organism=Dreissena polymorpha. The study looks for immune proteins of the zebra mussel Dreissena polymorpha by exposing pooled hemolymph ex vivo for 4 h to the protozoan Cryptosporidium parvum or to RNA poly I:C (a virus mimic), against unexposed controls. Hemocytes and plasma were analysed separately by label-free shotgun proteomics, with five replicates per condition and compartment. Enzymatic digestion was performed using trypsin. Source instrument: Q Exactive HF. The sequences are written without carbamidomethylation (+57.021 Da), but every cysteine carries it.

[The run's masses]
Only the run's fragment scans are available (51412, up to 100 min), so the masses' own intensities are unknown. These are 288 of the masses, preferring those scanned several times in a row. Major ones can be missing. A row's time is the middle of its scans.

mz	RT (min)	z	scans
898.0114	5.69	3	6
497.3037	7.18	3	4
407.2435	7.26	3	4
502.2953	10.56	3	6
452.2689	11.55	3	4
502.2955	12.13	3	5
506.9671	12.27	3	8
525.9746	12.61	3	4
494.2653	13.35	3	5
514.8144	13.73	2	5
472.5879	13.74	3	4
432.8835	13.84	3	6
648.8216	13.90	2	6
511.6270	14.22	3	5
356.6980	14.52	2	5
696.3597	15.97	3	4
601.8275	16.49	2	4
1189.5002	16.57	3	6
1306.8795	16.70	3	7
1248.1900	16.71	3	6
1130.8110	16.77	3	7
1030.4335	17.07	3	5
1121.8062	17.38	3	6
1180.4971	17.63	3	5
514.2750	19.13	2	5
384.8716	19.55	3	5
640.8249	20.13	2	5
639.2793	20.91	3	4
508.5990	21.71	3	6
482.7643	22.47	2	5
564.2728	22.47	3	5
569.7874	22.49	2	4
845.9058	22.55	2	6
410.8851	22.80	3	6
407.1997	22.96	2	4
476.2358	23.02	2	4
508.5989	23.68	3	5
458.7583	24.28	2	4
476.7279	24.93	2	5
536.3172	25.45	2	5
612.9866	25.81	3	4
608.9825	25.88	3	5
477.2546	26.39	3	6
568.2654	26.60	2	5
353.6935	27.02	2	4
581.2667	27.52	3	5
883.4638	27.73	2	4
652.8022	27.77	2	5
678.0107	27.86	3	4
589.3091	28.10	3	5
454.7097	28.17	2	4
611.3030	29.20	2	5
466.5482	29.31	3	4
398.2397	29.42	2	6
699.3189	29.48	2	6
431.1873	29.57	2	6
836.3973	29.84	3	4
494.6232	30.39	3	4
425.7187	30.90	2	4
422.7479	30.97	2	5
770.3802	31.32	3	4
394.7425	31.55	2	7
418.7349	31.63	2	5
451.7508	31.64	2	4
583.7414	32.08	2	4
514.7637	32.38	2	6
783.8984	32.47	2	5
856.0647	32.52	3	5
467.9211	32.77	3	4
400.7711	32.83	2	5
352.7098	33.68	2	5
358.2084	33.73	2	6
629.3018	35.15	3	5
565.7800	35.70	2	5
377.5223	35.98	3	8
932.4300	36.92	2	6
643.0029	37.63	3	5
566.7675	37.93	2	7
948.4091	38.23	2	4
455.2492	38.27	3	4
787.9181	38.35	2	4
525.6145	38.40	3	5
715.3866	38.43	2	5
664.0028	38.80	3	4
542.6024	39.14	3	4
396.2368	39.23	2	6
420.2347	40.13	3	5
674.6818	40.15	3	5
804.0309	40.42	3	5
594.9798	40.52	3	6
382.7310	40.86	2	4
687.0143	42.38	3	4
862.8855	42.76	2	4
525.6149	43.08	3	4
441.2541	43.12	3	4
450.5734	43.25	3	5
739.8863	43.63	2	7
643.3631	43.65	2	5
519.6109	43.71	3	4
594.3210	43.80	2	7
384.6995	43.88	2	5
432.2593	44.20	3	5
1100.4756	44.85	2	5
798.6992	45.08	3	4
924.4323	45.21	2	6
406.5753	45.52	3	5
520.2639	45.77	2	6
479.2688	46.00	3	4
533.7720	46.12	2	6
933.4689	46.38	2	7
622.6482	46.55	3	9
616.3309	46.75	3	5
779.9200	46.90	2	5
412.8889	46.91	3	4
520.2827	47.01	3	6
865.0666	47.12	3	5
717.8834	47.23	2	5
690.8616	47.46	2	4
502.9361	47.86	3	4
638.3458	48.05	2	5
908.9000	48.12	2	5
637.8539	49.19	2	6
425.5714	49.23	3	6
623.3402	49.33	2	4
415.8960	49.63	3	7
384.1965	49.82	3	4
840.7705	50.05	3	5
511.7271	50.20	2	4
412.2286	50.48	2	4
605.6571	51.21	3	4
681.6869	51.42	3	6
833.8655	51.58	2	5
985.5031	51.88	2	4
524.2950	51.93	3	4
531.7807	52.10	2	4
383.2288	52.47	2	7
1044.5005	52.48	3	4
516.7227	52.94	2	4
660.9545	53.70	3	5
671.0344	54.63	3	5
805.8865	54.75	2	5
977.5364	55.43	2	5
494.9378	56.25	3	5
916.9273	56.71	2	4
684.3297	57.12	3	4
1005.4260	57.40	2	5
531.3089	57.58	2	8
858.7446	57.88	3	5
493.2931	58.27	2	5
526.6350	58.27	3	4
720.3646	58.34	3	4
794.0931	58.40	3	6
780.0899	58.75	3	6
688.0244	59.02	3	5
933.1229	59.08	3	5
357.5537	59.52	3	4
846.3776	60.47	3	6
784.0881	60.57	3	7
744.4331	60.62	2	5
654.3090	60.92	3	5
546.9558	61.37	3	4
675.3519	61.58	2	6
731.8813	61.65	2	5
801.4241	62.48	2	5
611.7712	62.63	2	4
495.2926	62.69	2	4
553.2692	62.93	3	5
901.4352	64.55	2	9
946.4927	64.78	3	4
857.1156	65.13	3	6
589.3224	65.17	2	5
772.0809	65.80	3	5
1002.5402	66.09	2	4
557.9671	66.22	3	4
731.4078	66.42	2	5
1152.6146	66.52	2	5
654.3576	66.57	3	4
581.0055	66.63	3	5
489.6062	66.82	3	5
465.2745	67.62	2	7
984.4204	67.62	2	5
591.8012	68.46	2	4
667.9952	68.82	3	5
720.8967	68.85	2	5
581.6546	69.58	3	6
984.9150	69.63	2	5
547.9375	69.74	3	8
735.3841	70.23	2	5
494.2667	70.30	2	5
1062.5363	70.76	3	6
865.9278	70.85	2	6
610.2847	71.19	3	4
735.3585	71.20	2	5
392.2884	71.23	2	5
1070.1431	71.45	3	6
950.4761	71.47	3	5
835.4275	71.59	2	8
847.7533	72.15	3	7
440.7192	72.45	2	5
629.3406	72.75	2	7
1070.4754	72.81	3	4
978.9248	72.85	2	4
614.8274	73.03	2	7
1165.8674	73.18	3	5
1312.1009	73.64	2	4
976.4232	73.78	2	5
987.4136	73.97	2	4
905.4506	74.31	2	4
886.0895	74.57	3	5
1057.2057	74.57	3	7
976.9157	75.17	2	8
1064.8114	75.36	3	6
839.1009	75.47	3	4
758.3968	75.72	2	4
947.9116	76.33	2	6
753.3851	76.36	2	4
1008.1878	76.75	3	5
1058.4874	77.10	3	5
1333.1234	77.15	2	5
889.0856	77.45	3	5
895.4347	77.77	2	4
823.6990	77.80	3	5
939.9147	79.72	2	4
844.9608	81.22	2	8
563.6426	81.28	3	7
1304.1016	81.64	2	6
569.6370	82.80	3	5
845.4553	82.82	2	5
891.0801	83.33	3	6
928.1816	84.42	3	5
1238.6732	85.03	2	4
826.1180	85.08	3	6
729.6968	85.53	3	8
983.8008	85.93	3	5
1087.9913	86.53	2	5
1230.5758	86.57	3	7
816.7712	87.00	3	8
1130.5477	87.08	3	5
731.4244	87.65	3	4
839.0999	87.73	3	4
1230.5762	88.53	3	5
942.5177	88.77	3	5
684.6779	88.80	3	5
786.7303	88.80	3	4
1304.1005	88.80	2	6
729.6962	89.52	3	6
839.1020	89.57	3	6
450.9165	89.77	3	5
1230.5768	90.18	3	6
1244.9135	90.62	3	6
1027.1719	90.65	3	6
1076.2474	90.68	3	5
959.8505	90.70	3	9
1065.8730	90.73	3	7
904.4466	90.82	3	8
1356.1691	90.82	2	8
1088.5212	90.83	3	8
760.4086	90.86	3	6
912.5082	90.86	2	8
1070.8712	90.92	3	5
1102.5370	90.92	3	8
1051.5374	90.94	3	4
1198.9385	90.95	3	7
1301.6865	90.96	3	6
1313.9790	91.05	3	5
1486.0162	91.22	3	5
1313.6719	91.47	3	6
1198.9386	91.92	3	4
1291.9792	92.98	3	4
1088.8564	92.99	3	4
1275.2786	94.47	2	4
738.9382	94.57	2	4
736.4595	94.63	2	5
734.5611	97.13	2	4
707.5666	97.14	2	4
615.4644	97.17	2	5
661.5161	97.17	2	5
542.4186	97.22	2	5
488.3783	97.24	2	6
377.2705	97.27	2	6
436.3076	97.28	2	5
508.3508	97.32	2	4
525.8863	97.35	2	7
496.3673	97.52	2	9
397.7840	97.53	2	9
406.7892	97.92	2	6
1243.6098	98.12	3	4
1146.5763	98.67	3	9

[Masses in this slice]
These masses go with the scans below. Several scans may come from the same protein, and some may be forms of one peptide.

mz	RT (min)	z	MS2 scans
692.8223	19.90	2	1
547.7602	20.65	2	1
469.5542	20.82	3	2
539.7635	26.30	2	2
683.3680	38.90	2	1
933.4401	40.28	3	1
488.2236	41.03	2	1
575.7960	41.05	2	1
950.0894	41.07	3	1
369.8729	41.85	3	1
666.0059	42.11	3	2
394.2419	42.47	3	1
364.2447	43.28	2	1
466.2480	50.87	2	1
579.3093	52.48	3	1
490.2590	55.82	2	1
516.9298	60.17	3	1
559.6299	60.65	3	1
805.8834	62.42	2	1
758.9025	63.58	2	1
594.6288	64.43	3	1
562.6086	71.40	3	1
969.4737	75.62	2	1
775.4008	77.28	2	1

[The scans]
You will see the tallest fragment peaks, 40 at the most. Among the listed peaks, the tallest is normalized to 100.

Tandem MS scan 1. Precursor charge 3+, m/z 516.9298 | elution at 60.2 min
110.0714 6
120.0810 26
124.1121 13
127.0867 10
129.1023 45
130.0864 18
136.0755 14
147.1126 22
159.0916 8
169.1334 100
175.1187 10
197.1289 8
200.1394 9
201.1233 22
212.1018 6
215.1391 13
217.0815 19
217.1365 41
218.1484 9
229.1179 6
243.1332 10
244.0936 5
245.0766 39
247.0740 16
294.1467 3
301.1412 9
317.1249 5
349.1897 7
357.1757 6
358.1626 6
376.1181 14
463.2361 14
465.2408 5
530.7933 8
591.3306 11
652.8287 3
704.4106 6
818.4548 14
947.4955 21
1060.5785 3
Top candidate: LMDEIENLKNMAK [firm, 99%]
Peak identities:
129.1023  y1-18
217.1365  a2
147.1126  y1
201.1233  y2-17
947.4955  y8
130.0864  y1-17
376.1181  internal-MDE
818.4548  y7
463.2361  y4
591.3306  y5
200.1394  y2-18
218.1484  y2
530.7933  y9^2
349.1897  y3
358.1626  internal-DEI
704.4106  y6
357.1757  internal-IEN
317.1249  internal-NMA
1060.5785  y9
652.8287  y11^2

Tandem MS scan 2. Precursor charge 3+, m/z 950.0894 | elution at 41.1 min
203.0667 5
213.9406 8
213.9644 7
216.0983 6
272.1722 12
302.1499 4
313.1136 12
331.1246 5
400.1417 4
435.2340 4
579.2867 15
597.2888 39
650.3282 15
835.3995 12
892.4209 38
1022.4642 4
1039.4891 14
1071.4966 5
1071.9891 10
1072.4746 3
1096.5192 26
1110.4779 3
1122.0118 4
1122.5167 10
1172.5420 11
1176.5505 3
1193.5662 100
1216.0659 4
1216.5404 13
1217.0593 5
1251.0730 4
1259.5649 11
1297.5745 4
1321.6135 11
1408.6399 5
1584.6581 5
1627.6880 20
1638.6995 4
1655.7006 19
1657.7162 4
Top candidate: DSQSSTTGYRDNQSGAPGFGGQAGSYPR [firm, 99%]
Peak identities:
1193.5662  y12
597.2888  y12^2
892.4209  y9
1096.5192  y11
1627.6880  a16
1655.7006  b16
579.2867  y5
650.3282  y6
1039.4891  y10
313.1136  b3-18
272.1722  y2
835.3995  y8
1259.5649  y25^2
1172.5420  y23^2
1321.6135  y14
1071.9891  y21^2 isotope
1122.5167  y22^2 isotope
216.0983  internal-SQ
1408.6399  y15
331.1246  b3
1584.6581  b15
1071.4966  y21^2
203.0667  b2
1216.0659  y24^2
1251.0730  y25-17^2
435.2340  y3
302.1499  internal-PGF
1122.0118  y22^2
400.1417  b4-18
1022.4642  y10-17
1176.5505  y12-17

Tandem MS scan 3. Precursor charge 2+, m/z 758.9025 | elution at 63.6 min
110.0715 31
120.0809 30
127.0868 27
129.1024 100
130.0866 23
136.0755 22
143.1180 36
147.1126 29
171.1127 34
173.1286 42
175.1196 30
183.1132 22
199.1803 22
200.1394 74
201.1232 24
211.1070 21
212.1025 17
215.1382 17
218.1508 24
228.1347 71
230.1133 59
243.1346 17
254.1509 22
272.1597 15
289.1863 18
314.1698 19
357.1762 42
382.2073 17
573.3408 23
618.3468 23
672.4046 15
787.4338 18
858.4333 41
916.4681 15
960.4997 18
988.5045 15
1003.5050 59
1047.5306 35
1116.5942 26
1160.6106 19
Top candidate: NLELSNEVGELTAK [good, 90%]
Peak identities:
129.1024  y1-18
200.1394  a2
228.1347  b2
357.1762  b3
1047.5306  y10
147.1126  y1
201.1232  y2-17
218.1508  y2
618.3468  y6
130.0866  y1-17
211.1070  b2-17
1160.6106  y11
960.4997  y9
Further peaks fit a co-eluting peptide: GLTQISEDVGNLAAK (2+, m/z 758.40): b2 171.1127, b3 272.1597, y3 289.1863, y7 672.4046, y8 787.4338, y9 916.4681, y10 1003.5050, y11 1116.5942

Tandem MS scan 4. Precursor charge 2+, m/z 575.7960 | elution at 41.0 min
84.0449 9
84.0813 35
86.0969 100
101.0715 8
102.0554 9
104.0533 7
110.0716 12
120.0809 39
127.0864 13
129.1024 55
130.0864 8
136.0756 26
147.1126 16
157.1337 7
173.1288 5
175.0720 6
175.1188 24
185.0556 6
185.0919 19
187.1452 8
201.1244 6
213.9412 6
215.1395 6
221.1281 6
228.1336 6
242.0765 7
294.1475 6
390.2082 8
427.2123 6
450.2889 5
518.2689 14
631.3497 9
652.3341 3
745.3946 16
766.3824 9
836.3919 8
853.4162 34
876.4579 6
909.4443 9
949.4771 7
Top candidate: [Acetyl]-AALSNSDKFR [good, 90%]
Peak identities:
86.0969  imm. L/I
120.0809  imm. F
84.0813  imm. K-17
853.4162  y7
175.1188  y1
185.0919  b2
766.3824  y6
836.3919  y7-17
949.4771  y8-17
201.1244  internal-LS
427.2123  y7^2
173.1288  internal-LS-28
652.3341  y5

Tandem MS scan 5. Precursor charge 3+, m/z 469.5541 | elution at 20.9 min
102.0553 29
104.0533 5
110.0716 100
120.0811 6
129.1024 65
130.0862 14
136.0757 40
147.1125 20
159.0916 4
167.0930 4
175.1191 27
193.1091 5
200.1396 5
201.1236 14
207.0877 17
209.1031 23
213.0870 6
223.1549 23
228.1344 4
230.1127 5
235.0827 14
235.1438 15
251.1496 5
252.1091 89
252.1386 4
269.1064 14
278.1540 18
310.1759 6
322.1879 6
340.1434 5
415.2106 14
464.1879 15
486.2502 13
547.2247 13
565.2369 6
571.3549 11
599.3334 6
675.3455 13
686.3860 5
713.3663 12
Top candidate: HNPDTENLAHMK [firm, 99%]
Peak identities:
110.0716  imm. H
252.1091  b2
129.1024  y1-18
102.0553  imm. E
209.1031  internal-AH
147.1125  y1
278.1540  y2
464.1879  b4
130.0862  y1-17
415.2106  y3
235.0827  b2-17
269.1064  internal-HM
547.2247  b5-18
486.2502  y4
713.3663  y6
322.1879  internal-LAH
599.3334  y5
565.2369  b5
213.0870  internal-PD
340.1434  internal-AHM
104.0533  imm. M
200.1396  internal-NL-28
228.1344  internal-NL

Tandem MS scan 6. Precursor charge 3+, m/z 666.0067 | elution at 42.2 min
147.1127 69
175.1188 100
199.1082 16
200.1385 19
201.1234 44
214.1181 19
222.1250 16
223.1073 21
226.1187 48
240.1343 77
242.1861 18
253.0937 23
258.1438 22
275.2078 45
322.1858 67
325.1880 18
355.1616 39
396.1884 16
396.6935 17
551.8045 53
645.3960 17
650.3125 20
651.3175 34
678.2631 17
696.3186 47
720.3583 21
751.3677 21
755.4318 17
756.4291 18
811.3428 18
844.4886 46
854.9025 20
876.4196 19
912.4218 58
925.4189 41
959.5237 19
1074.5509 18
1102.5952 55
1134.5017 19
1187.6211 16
Top candidate: EKDLAHDLDDAQQELKK [firm, 99%]
Peak identities:
240.1343  b2-18
147.1127  y1
322.1858  internal-LAH
844.4886  y7
275.2078  y2
355.1616  b3-18
258.1438  b2
720.3583  y12^2
959.5237  y8
1134.5017  b10-18
756.4291  y6-17
1074.5509  y9
645.3960  y5
755.4318  y6-18
1187.6211  y10
396.1884  b7-18^2

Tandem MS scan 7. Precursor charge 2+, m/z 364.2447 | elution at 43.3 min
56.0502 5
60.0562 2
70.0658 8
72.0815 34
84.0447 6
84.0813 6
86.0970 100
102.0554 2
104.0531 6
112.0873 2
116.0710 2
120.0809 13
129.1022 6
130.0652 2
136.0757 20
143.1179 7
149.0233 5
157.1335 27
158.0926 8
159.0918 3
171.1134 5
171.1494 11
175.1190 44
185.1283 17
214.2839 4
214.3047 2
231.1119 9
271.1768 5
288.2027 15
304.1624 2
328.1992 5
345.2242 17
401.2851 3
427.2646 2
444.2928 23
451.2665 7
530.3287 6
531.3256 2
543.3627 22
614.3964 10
Top candidate: LAVVGIR [firm, 99%]
Peak identities:
86.0970  imm. L/I
175.1190  y1
72.0815  imm. V
157.1335  a2
444.2928  y4
543.3627  y5
345.2242  y3
185.1283  b2
288.2027  y2
614.3964  y6
158.0926  y1-17
143.1179  internal-AV-28
271.1768  y2-17
328.1992  y3-17
171.1134  internal-AV
112.0873  imm. R-17
427.2646  y4-17

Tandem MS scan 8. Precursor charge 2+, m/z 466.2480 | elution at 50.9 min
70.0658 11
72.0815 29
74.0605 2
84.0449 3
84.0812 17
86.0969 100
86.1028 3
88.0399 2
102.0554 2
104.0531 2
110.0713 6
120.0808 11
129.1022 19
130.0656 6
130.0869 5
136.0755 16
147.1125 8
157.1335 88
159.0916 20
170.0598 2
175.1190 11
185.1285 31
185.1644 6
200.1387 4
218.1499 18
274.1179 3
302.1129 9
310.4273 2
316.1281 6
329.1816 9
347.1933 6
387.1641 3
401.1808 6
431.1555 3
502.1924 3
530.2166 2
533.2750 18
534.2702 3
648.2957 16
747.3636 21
Top candidate: ALVDWEAK [firm, 99%]
Peak identities:
86.0969  imm. L/I
157.1335  a2
185.1285  b2
72.0815  imm. V
747.3636  y6
159.0916  imm. W
129.1022  y1-18
218.1499  y2
533.2750  y4
84.0812  imm. K-17
648.2957  y5
329.1816  y3-18
302.1129  internal-DW
147.1125  y1
401.1808  internal-VDW
347.1933  y3
316.1281  internal-WE
130.0869  y1-17
200.1387  y2-18
274.1179  internal-DW-28
431.1555  internal-DWE
84.0449  imm. E-18
387.1641  internal-WEA
502.1924  internal-DWEA
102.0554  imm. E
88.0399  imm. D

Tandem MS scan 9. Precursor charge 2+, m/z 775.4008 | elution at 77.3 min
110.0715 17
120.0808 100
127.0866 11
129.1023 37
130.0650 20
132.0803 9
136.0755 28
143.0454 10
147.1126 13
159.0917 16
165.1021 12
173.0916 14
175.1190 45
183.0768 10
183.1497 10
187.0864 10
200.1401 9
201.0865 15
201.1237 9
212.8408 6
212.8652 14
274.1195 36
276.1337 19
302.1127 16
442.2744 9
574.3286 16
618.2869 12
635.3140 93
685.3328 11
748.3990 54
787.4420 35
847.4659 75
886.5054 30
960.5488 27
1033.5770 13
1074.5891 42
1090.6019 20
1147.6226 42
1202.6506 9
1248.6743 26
Top candidate: EAFQNLVIPSFER [firm, 99%]
Peak identities:
120.0808  imm. F
635.3140  y5
847.4659  y7
748.3990  y6
175.1190  y1
1074.5891  y9
960.5488  y8
276.1337  internal-FQ
201.0865  b2
173.0916  a2
618.2869  y5-17
685.3328  b6-18
183.0768  b2-18
1202.6506  y10

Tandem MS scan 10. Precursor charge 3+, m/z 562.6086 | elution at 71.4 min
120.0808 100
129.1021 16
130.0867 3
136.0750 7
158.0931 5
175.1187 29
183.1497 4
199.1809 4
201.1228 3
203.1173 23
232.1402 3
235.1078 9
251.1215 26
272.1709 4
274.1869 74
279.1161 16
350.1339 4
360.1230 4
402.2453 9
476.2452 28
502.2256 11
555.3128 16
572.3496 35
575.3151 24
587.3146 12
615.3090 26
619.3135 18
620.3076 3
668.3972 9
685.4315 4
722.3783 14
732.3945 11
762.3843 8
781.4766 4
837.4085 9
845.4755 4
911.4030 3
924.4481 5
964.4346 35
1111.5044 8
Top candidate: ERESIFSDFVSDVR [firm, 99%]
Peak identities:
120.0808  imm. F
274.1869  y2
964.4346  b8
175.1187  y1
476.2452  y4
615.3090  b5
575.3151  y5
722.3783  y6
587.3146  a5
502.2256  b4
235.1078  internal-FS
837.4085  y7
1111.5044  b9
762.3843  b6
924.4481  y8
158.0931  y1-17
350.1339  internal-FSD
201.1228  internal-SI

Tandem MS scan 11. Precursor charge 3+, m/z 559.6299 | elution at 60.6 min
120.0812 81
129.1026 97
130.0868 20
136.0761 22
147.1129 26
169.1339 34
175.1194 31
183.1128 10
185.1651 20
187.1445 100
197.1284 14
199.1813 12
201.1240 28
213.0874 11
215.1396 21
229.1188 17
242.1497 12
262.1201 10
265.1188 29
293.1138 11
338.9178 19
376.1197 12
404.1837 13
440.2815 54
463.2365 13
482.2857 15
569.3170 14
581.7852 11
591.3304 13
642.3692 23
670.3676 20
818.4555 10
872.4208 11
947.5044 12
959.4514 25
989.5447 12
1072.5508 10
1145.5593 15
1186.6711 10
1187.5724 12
Relative to scan 1, the neutral mass is about 128.10 Da heavier. Recurring here: that scan's y1, y4, y5, y7 and y8.
Top candidate: KLMDEIENLKNMAK [good, 90%]
Peak identities:
129.1026  y1-18
201.1240  y2-17
147.1129  y1
130.0868  y1-17
591.3304  y5
463.2365  y4
947.5044  y8
818.4555  y7

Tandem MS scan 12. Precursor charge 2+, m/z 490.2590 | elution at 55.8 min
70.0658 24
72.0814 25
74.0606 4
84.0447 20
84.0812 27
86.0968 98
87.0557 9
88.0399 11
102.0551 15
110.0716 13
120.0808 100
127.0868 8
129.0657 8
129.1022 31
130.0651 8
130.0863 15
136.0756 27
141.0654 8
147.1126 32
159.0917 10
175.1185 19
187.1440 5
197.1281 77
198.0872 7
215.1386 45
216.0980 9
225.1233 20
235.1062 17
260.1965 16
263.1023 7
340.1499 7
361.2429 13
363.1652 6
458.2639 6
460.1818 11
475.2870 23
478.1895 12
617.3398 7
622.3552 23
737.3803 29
Top candidate: ELDFNTLK [firm, 99%]
Peak identities:
120.0808  imm. F
86.0968  imm. L/I
215.1386  a2
147.1126  y1
129.1022  y1-18
737.3803  y6
84.0812  imm. K-17
622.3552  y5
475.2870  y4
84.0447  imm. E-18
225.1233  b2-18
235.1062  internal-DF-28
260.1965  y2
130.0863  y1-17
102.0551  a1
361.2429  y3
478.1895  internal-DFNT
88.0399  imm. D
87.0557  imm. N
216.0980  internal-NT
340.1499  b3-18
198.0872  internal-NT-18
263.1023  internal-DF
458.2639  y4-17
363.1652  internal-FNT
74.0606  imm. T

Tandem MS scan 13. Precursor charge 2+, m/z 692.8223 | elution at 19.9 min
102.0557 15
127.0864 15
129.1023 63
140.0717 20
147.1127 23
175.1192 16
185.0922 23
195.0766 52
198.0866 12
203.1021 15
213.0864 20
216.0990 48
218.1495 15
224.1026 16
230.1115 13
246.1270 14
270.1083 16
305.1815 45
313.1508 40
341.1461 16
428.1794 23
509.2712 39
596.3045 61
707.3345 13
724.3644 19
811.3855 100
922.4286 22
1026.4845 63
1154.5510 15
Top candidate: ETGASQSQSGFSAK [firm, 99%]
Peak identities:
1026.4845  y10
129.1023  y1-18
596.3045  y6
216.0990  internal-SQ
305.1815  y3
509.2712  y5
147.1127  y1
428.1794  b5-18
922.4286  y9-17
213.0864  b2-18
724.3644  y7
341.1461  b4-18
270.1083  b3-18
102.0557  a1
203.1021  a2
1154.5510  y12
218.1495  y2
230.1115  internal-TGA
707.3345  y7-17
198.0866  internal-SQ-18

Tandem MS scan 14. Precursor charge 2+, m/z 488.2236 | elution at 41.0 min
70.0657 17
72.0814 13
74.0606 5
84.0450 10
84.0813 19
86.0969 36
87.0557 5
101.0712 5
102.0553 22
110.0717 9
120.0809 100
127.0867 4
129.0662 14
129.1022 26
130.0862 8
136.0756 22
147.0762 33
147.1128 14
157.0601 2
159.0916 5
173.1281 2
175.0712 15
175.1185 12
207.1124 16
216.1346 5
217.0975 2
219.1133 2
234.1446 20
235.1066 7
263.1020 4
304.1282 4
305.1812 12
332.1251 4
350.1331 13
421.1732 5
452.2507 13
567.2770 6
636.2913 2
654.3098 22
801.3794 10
Top candidate: SSFSDFASK [firm, 99%]
Peak identities:
120.0809  imm. F
147.0762  a2
129.1022  y1-18
654.3098  y6
234.1446  y2
84.0813  imm. K-17
207.1124  internal-SF-28
175.0712  b2
147.1128  y1
452.2507  y4
350.1331  internal-FSD
305.1812  y3
801.3794  y7
130.0862  y1-17
235.1066  internal-SF
567.2770  y5
216.1346  y2-18
421.1732  internal-SDFA
263.1020  internal-DF
332.1251  internal-FSD-18
304.1282  b3-18
219.1133  internal-FA
157.0601  b2-18
217.0975  internal-SF-18

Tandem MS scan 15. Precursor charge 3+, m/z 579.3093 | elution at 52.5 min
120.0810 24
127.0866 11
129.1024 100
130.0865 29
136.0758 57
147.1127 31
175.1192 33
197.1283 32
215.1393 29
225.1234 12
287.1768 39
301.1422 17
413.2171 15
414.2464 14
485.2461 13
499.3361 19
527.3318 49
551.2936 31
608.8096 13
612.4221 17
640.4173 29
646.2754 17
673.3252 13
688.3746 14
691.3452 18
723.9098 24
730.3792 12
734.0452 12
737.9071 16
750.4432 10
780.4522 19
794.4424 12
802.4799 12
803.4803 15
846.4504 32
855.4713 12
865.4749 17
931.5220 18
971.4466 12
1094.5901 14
Top candidate: ELQSK[Carbamyl]ELDFNTLKK [speculative, 30%]; alternatively another sequence or form [fair, 70%]
Peak identities:
129.1024  y1-18
147.1127  y1
130.0865  y1-17
215.1393  a2
120.0810  imm. F
865.4749  y7
225.1234  b2-18
750.4432  y6

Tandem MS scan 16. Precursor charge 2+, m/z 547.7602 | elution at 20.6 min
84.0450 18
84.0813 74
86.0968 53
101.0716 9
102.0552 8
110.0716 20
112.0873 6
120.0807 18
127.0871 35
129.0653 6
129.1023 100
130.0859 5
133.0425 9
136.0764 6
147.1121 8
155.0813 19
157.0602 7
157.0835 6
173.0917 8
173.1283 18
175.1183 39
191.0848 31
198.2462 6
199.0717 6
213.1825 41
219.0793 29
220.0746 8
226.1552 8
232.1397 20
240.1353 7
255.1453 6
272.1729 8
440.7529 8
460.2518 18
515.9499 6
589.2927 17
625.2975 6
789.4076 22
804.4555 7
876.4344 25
Top candidate: M[Oxidation]ASSLETSPR [firm, 99%]
Peak identities:
86.0968  imm. L/I
175.1183  y1
191.0848  a2
219.0793  b2
876.4344  y8
789.4076  y7
155.0813  b2-64
84.0450  imm. E-18
460.2518  y4
589.2927  y5
102.0552  imm. E
272.1729  y2
112.0873  imm. R-17
255.1453  y2-17

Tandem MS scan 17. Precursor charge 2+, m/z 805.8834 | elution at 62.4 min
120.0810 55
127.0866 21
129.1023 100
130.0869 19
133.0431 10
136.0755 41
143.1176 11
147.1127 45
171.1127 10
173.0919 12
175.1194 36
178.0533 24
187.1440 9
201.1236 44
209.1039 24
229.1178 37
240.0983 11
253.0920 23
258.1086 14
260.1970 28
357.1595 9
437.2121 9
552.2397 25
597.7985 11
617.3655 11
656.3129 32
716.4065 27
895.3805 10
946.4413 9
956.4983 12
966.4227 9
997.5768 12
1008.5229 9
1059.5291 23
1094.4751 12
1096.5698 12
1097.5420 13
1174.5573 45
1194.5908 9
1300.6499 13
Top candidate: DLAHDLDDAQQELK [firm, 99%]
Peak identities:
129.1023  y1-18
147.1127  y1
1174.5573  y10
201.1236  a2
229.1178  b2
656.3129  y11^2
260.1970  y2
552.2397  b5
209.1039  internal-AH
253.0920  internal-HD
1059.5291  y9
130.0869  y1-17
258.1086  internal-QE
1094.4751  b10
240.0983  internal-QE-18
895.3805  b8
966.4227  b9
437.2121  b4
946.4413  y8

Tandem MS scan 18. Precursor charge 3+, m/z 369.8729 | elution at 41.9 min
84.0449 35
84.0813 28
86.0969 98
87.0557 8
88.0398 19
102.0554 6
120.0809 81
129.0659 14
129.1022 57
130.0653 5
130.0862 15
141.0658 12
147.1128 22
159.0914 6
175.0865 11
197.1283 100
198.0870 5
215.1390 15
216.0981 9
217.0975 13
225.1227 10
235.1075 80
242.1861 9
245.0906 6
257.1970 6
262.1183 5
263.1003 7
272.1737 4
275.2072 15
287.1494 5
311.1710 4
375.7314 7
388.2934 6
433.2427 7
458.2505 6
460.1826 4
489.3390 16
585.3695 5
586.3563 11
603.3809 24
Against scan 12, this peptide measures about 128.09 Da heavier. Recurring here: scan 12's y1. Shifted by that mass: that scan's y2 to 388.2934 (y3 here), y3 to 489.3390 (y4 here), y4 to 603.3809 (y5 here).
Top candidate: ELDFNTLKK [firm, 99%]
Peak identities:
86.0969  imm. L/I
120.0809  imm. F
235.1075  internal-DF-28
129.1022  y1-18
84.0449  imm. E-18
84.0813  imm. K-17
603.3809  y5
147.1128  y1
88.0398  imm. D
489.3390  y4
215.1390  a2
130.0862  y1-17
275.2072  y2
586.3563  y5-17
225.1227  b2-18
216.0981  internal-NT
242.1861  internal-LK
87.0557  imm. N
263.1003  internal-DF
433.2427  y7^2
375.7314  y6^2
388.2934  y3
102.0554  a1
257.1970  y2-18
198.0870  internal-NT-18
585.3695  y5-18
262.1183  internal-FN

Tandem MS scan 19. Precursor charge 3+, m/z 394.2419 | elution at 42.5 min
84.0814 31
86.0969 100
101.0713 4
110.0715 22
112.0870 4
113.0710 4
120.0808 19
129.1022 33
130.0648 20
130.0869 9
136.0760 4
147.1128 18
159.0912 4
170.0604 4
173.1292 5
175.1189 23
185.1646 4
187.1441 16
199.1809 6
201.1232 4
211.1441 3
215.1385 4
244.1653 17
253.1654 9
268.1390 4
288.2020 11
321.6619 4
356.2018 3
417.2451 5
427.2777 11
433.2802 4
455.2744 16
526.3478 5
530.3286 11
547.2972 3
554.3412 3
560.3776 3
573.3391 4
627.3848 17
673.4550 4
Top candidate: QRAVVPLEIR [good, 95%]
Peak identities:
86.0969  imm. L/I
175.1189  y1
627.3848  y5
455.2744  b4
530.3286  y4
288.2020  y2
427.2777  a4
526.3478  a5
417.2451  y3
101.0713  a1
112.0870  imm. R-17
268.1390  b2-17
356.2018  b3
211.1441  internal-PL
554.3412  b5

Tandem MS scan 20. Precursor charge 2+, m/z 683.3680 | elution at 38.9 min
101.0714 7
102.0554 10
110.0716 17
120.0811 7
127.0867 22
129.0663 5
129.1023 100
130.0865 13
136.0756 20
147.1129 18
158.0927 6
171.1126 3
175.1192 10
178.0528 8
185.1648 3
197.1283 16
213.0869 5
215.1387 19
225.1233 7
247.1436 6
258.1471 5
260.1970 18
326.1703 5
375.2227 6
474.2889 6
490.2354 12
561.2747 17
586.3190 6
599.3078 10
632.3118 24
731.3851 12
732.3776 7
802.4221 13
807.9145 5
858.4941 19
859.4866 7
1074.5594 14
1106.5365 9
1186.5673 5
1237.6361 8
Top candidate: KYSEPTSVVDLK [firm, 99%]
Peak identities:
129.1023  y1-18
136.0756  imm. Y
858.4941  y8
260.1970  y2
147.1129  y1
1074.5594  y10
130.0865  y1-17
490.2354  b4-18
102.0554  imm. E
599.3078  internal-PTSVVD
1106.5365  b10
1237.6361  y11
474.2889  y4
375.2227  y3

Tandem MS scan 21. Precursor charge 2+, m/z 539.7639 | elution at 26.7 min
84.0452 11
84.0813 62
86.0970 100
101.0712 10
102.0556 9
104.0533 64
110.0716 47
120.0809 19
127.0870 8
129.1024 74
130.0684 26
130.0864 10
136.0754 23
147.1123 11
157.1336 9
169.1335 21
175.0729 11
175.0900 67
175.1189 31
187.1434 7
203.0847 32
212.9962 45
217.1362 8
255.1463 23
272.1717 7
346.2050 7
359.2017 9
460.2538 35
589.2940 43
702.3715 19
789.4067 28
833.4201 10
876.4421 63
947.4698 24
Against scan 16, the neutral mass is about 15.99 Da lighter. The peaks in common include that scan's y1, y2, y4, y5, y7 and y8. Shifted by that mass: that scan's b2 to 203.0847.
Top candidate: MASSLETSPR [firm, 99%]
Peak identities:
86.0970  imm. L/I
175.0900  a2
104.0533  imm. M
876.4421  y8
589.2940  y5
460.2538  y4
203.0847  b2
175.1189  y1
789.4067  y7
947.4698  y9
255.1463  y2-17
702.3715  y6
84.0452  imm. E-18
175.0729  internal-SS
102.0556  imm. E
359.2017  y3
272.1717  y2

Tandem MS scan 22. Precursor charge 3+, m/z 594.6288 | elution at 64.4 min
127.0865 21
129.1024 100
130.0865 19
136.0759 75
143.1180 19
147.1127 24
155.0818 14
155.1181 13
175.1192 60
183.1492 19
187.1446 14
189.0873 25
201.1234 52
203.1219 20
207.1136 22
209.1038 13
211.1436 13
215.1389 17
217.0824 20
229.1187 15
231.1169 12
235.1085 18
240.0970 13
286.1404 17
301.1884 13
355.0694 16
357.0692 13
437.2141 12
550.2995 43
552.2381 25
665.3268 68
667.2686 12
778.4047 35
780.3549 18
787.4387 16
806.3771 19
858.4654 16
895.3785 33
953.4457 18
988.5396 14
Against scan 17, this peptide measures about 171.11 Da heavier. Recurring here: that scan's b2, b4, b5, b8 and y1.
Top candidate: DLAHDLDDAQQELK[Carbamyl]K [good, 90%]
Peak identities:
129.1024  y1-18
665.3268  b6
201.1234  a2
895.3785  b8
552.2381  b5
147.1127  y1
130.0865  y1-17
780.3549  b7
229.1187  b2
301.1884  y2-17
437.2141  b4

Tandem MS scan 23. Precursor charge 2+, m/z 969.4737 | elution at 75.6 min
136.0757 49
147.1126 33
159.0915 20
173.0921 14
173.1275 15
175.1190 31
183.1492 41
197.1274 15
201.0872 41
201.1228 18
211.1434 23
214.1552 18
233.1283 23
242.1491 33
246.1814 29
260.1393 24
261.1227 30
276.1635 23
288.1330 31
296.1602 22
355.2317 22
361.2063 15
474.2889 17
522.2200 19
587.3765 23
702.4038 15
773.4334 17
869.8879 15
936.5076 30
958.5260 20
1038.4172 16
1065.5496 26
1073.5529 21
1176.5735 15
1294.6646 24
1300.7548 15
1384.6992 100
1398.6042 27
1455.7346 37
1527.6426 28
Top candidate: EALSDQTQEYADLLDVK [firm, 99%]
Peak identities:
136.0757  imm. Y
201.0872  b2
147.1126  y1
936.5076  y8
246.1814  y2
1065.5496  y9
1294.6646  y11
587.3765  y5
296.1602  b3-18
522.2200  internal-TQEY
474.2889  y4
773.4334  y7
361.2063  y3
1176.5735  y10-17
702.4038  y6
173.0921  a2

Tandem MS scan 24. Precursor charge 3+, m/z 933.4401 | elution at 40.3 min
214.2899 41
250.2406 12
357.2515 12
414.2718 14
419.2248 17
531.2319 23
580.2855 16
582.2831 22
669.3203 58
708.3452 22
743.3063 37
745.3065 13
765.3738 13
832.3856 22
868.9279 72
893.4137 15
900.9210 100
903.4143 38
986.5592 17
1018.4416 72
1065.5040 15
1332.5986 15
Top candidate: SNQHLQGQATQVSSSNIDAYSYGSQK [good, 90%]
Peak identities:
1018.4416  y9
669.3203  y6
903.4143  y8
582.2831  y5
708.3452  b6
832.3856  y7
419.2248  y4
580.2855  b5
1332.5986  y12
893.4137  b8
1065.5040  b10
765.3738  b7

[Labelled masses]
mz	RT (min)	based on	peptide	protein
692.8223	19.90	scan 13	ETGASQSQSGFSAK	Uncharacterized protein (A0A9D4KP16)
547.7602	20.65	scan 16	M[Oxidation]ASSLETSPR	Uncharacterized protein (A0A9D4KP16)
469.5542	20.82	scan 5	HNPDTENLAHMK	Endoplasmic reticulum transmembrane protein (A0A9D4MSU0)
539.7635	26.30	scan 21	MASSLETSPR	Uncharacterized protein (A0A9D4KP16)
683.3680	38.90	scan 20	KYSEPTSVVDLK	Endoplasmic reticulum transmembrane protein (A0A9D4MSU0)
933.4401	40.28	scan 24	SNQHLQGQATQVSSSNIDAYSYGSQK	Uncharacterized protein (A0A9D4KP16)
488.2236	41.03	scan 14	SSFSDFASK	Transcription elongation regulator 1 (A0A9D4F001)
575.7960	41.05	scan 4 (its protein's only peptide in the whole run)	[Acetyl]-AALSNSDKFR	Peroxisomal ATPase PEX6 (A0A9D4KS26) (rests on one peptide)
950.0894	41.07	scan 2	DSQSSTTGYRDNQSGAPGFGGQAGSYPR	Uncharacterized protein (A0A9D4KP16)
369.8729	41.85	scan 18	ELDFNTLKK	Endoplasmic reticulum transmembrane protein (A0A9D4MSU0)
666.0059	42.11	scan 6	EKDLAHDLDDAQQELKK	Endoplasmic reticulum transmembrane protein (A0A9D4MSU0)
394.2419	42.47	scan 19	QRAVVPLEIR	Transcription elongation regulator 1 (A0A9D4F001)
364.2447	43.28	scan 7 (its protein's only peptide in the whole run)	LAVVGIR	Hepatocyte growth factor-regulated tyrosine kinase substrate (A0A9D4LNC7) (rests on one peptide)
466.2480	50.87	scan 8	ALVDWEAK	Transcription elongation regulator 1 (A0A9D4F001)
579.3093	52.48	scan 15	ELQSK[Carbamyl]ELDFNTLKK (only a guess)	Endoplasmic reticulum transmembrane protein (A0A9D4MSU0), if the peptide is right
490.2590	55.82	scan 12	ELDFNTLK	Endoplasmic reticulum transmembrane protein (A0A9D4MSU0)
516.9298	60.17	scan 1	LMDEIENLKNMAK	Endoplasmic reticulum transmembrane protein (A0A9D4MSU0)
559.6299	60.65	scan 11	KLMDEIENLKNMAK	Endoplasmic reticulum transmembrane protein (A0A9D4MSU0)
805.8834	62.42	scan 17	DLAHDLDDAQQELK	Endoplasmic reticulum transmembrane protein (A0A9D4MSU0)
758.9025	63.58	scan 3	NLELSNEVGELTAK	IF rod domain-containing protein (A0A9D4QLA8)
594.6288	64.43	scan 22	DLAHDLDDAQQELK[Carbamyl]K	Endoplasmic reticulum transmembrane protein (A0A9D4MSU0)
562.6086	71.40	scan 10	ERESIFSDFVSDVR	Transcription elongation regulator 1 (A0A9D4F001)
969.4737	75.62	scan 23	EALSDQTQEYADLLDVK	IF rod domain-containing protein (A0A9D4QLA8)
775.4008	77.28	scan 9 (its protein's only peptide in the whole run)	EAFQNLVIPSFER	Enhancer of mRNA-decapping protein 4 C-terminal domain-containing protein (A0A9D4LC83) (rests on one peptide)

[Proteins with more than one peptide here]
- Scans 1, 5, 6, 11, 12, 17, 18, 20 and 22: 9 peptides of Endoplasmic reticulum transmembrane protein (DPMN_005092, A0A9D4MSU0). These scans cover residues 72-95, 149-162, 174-190 and 199-207 of its 227 residues. Scan 15 may belong here too.
- Scans 2, 13, 16, 21 and 24: 4 peptides of Uncharacterized protein (DPMN_117003, A0A9D4KP16). These scans cover residues 17-26, 68-93 and 372-413 of its 850 residues.
- Scans 3 and 23: 2 peptides of IF rod domain-containing protein (DPMN_107716, A0A9D4QLA8). These scans cover residues 151-164 and 367-383 of its 402 residues.
- Scans 8, 10, 14 and 19: 4 peptides of Transcription elongation regulator 1 (DPMN_168083, A0A9D4F001). These scans cover residues 395-402, 571-580, 663-671 and 686-699 of its 921 residues.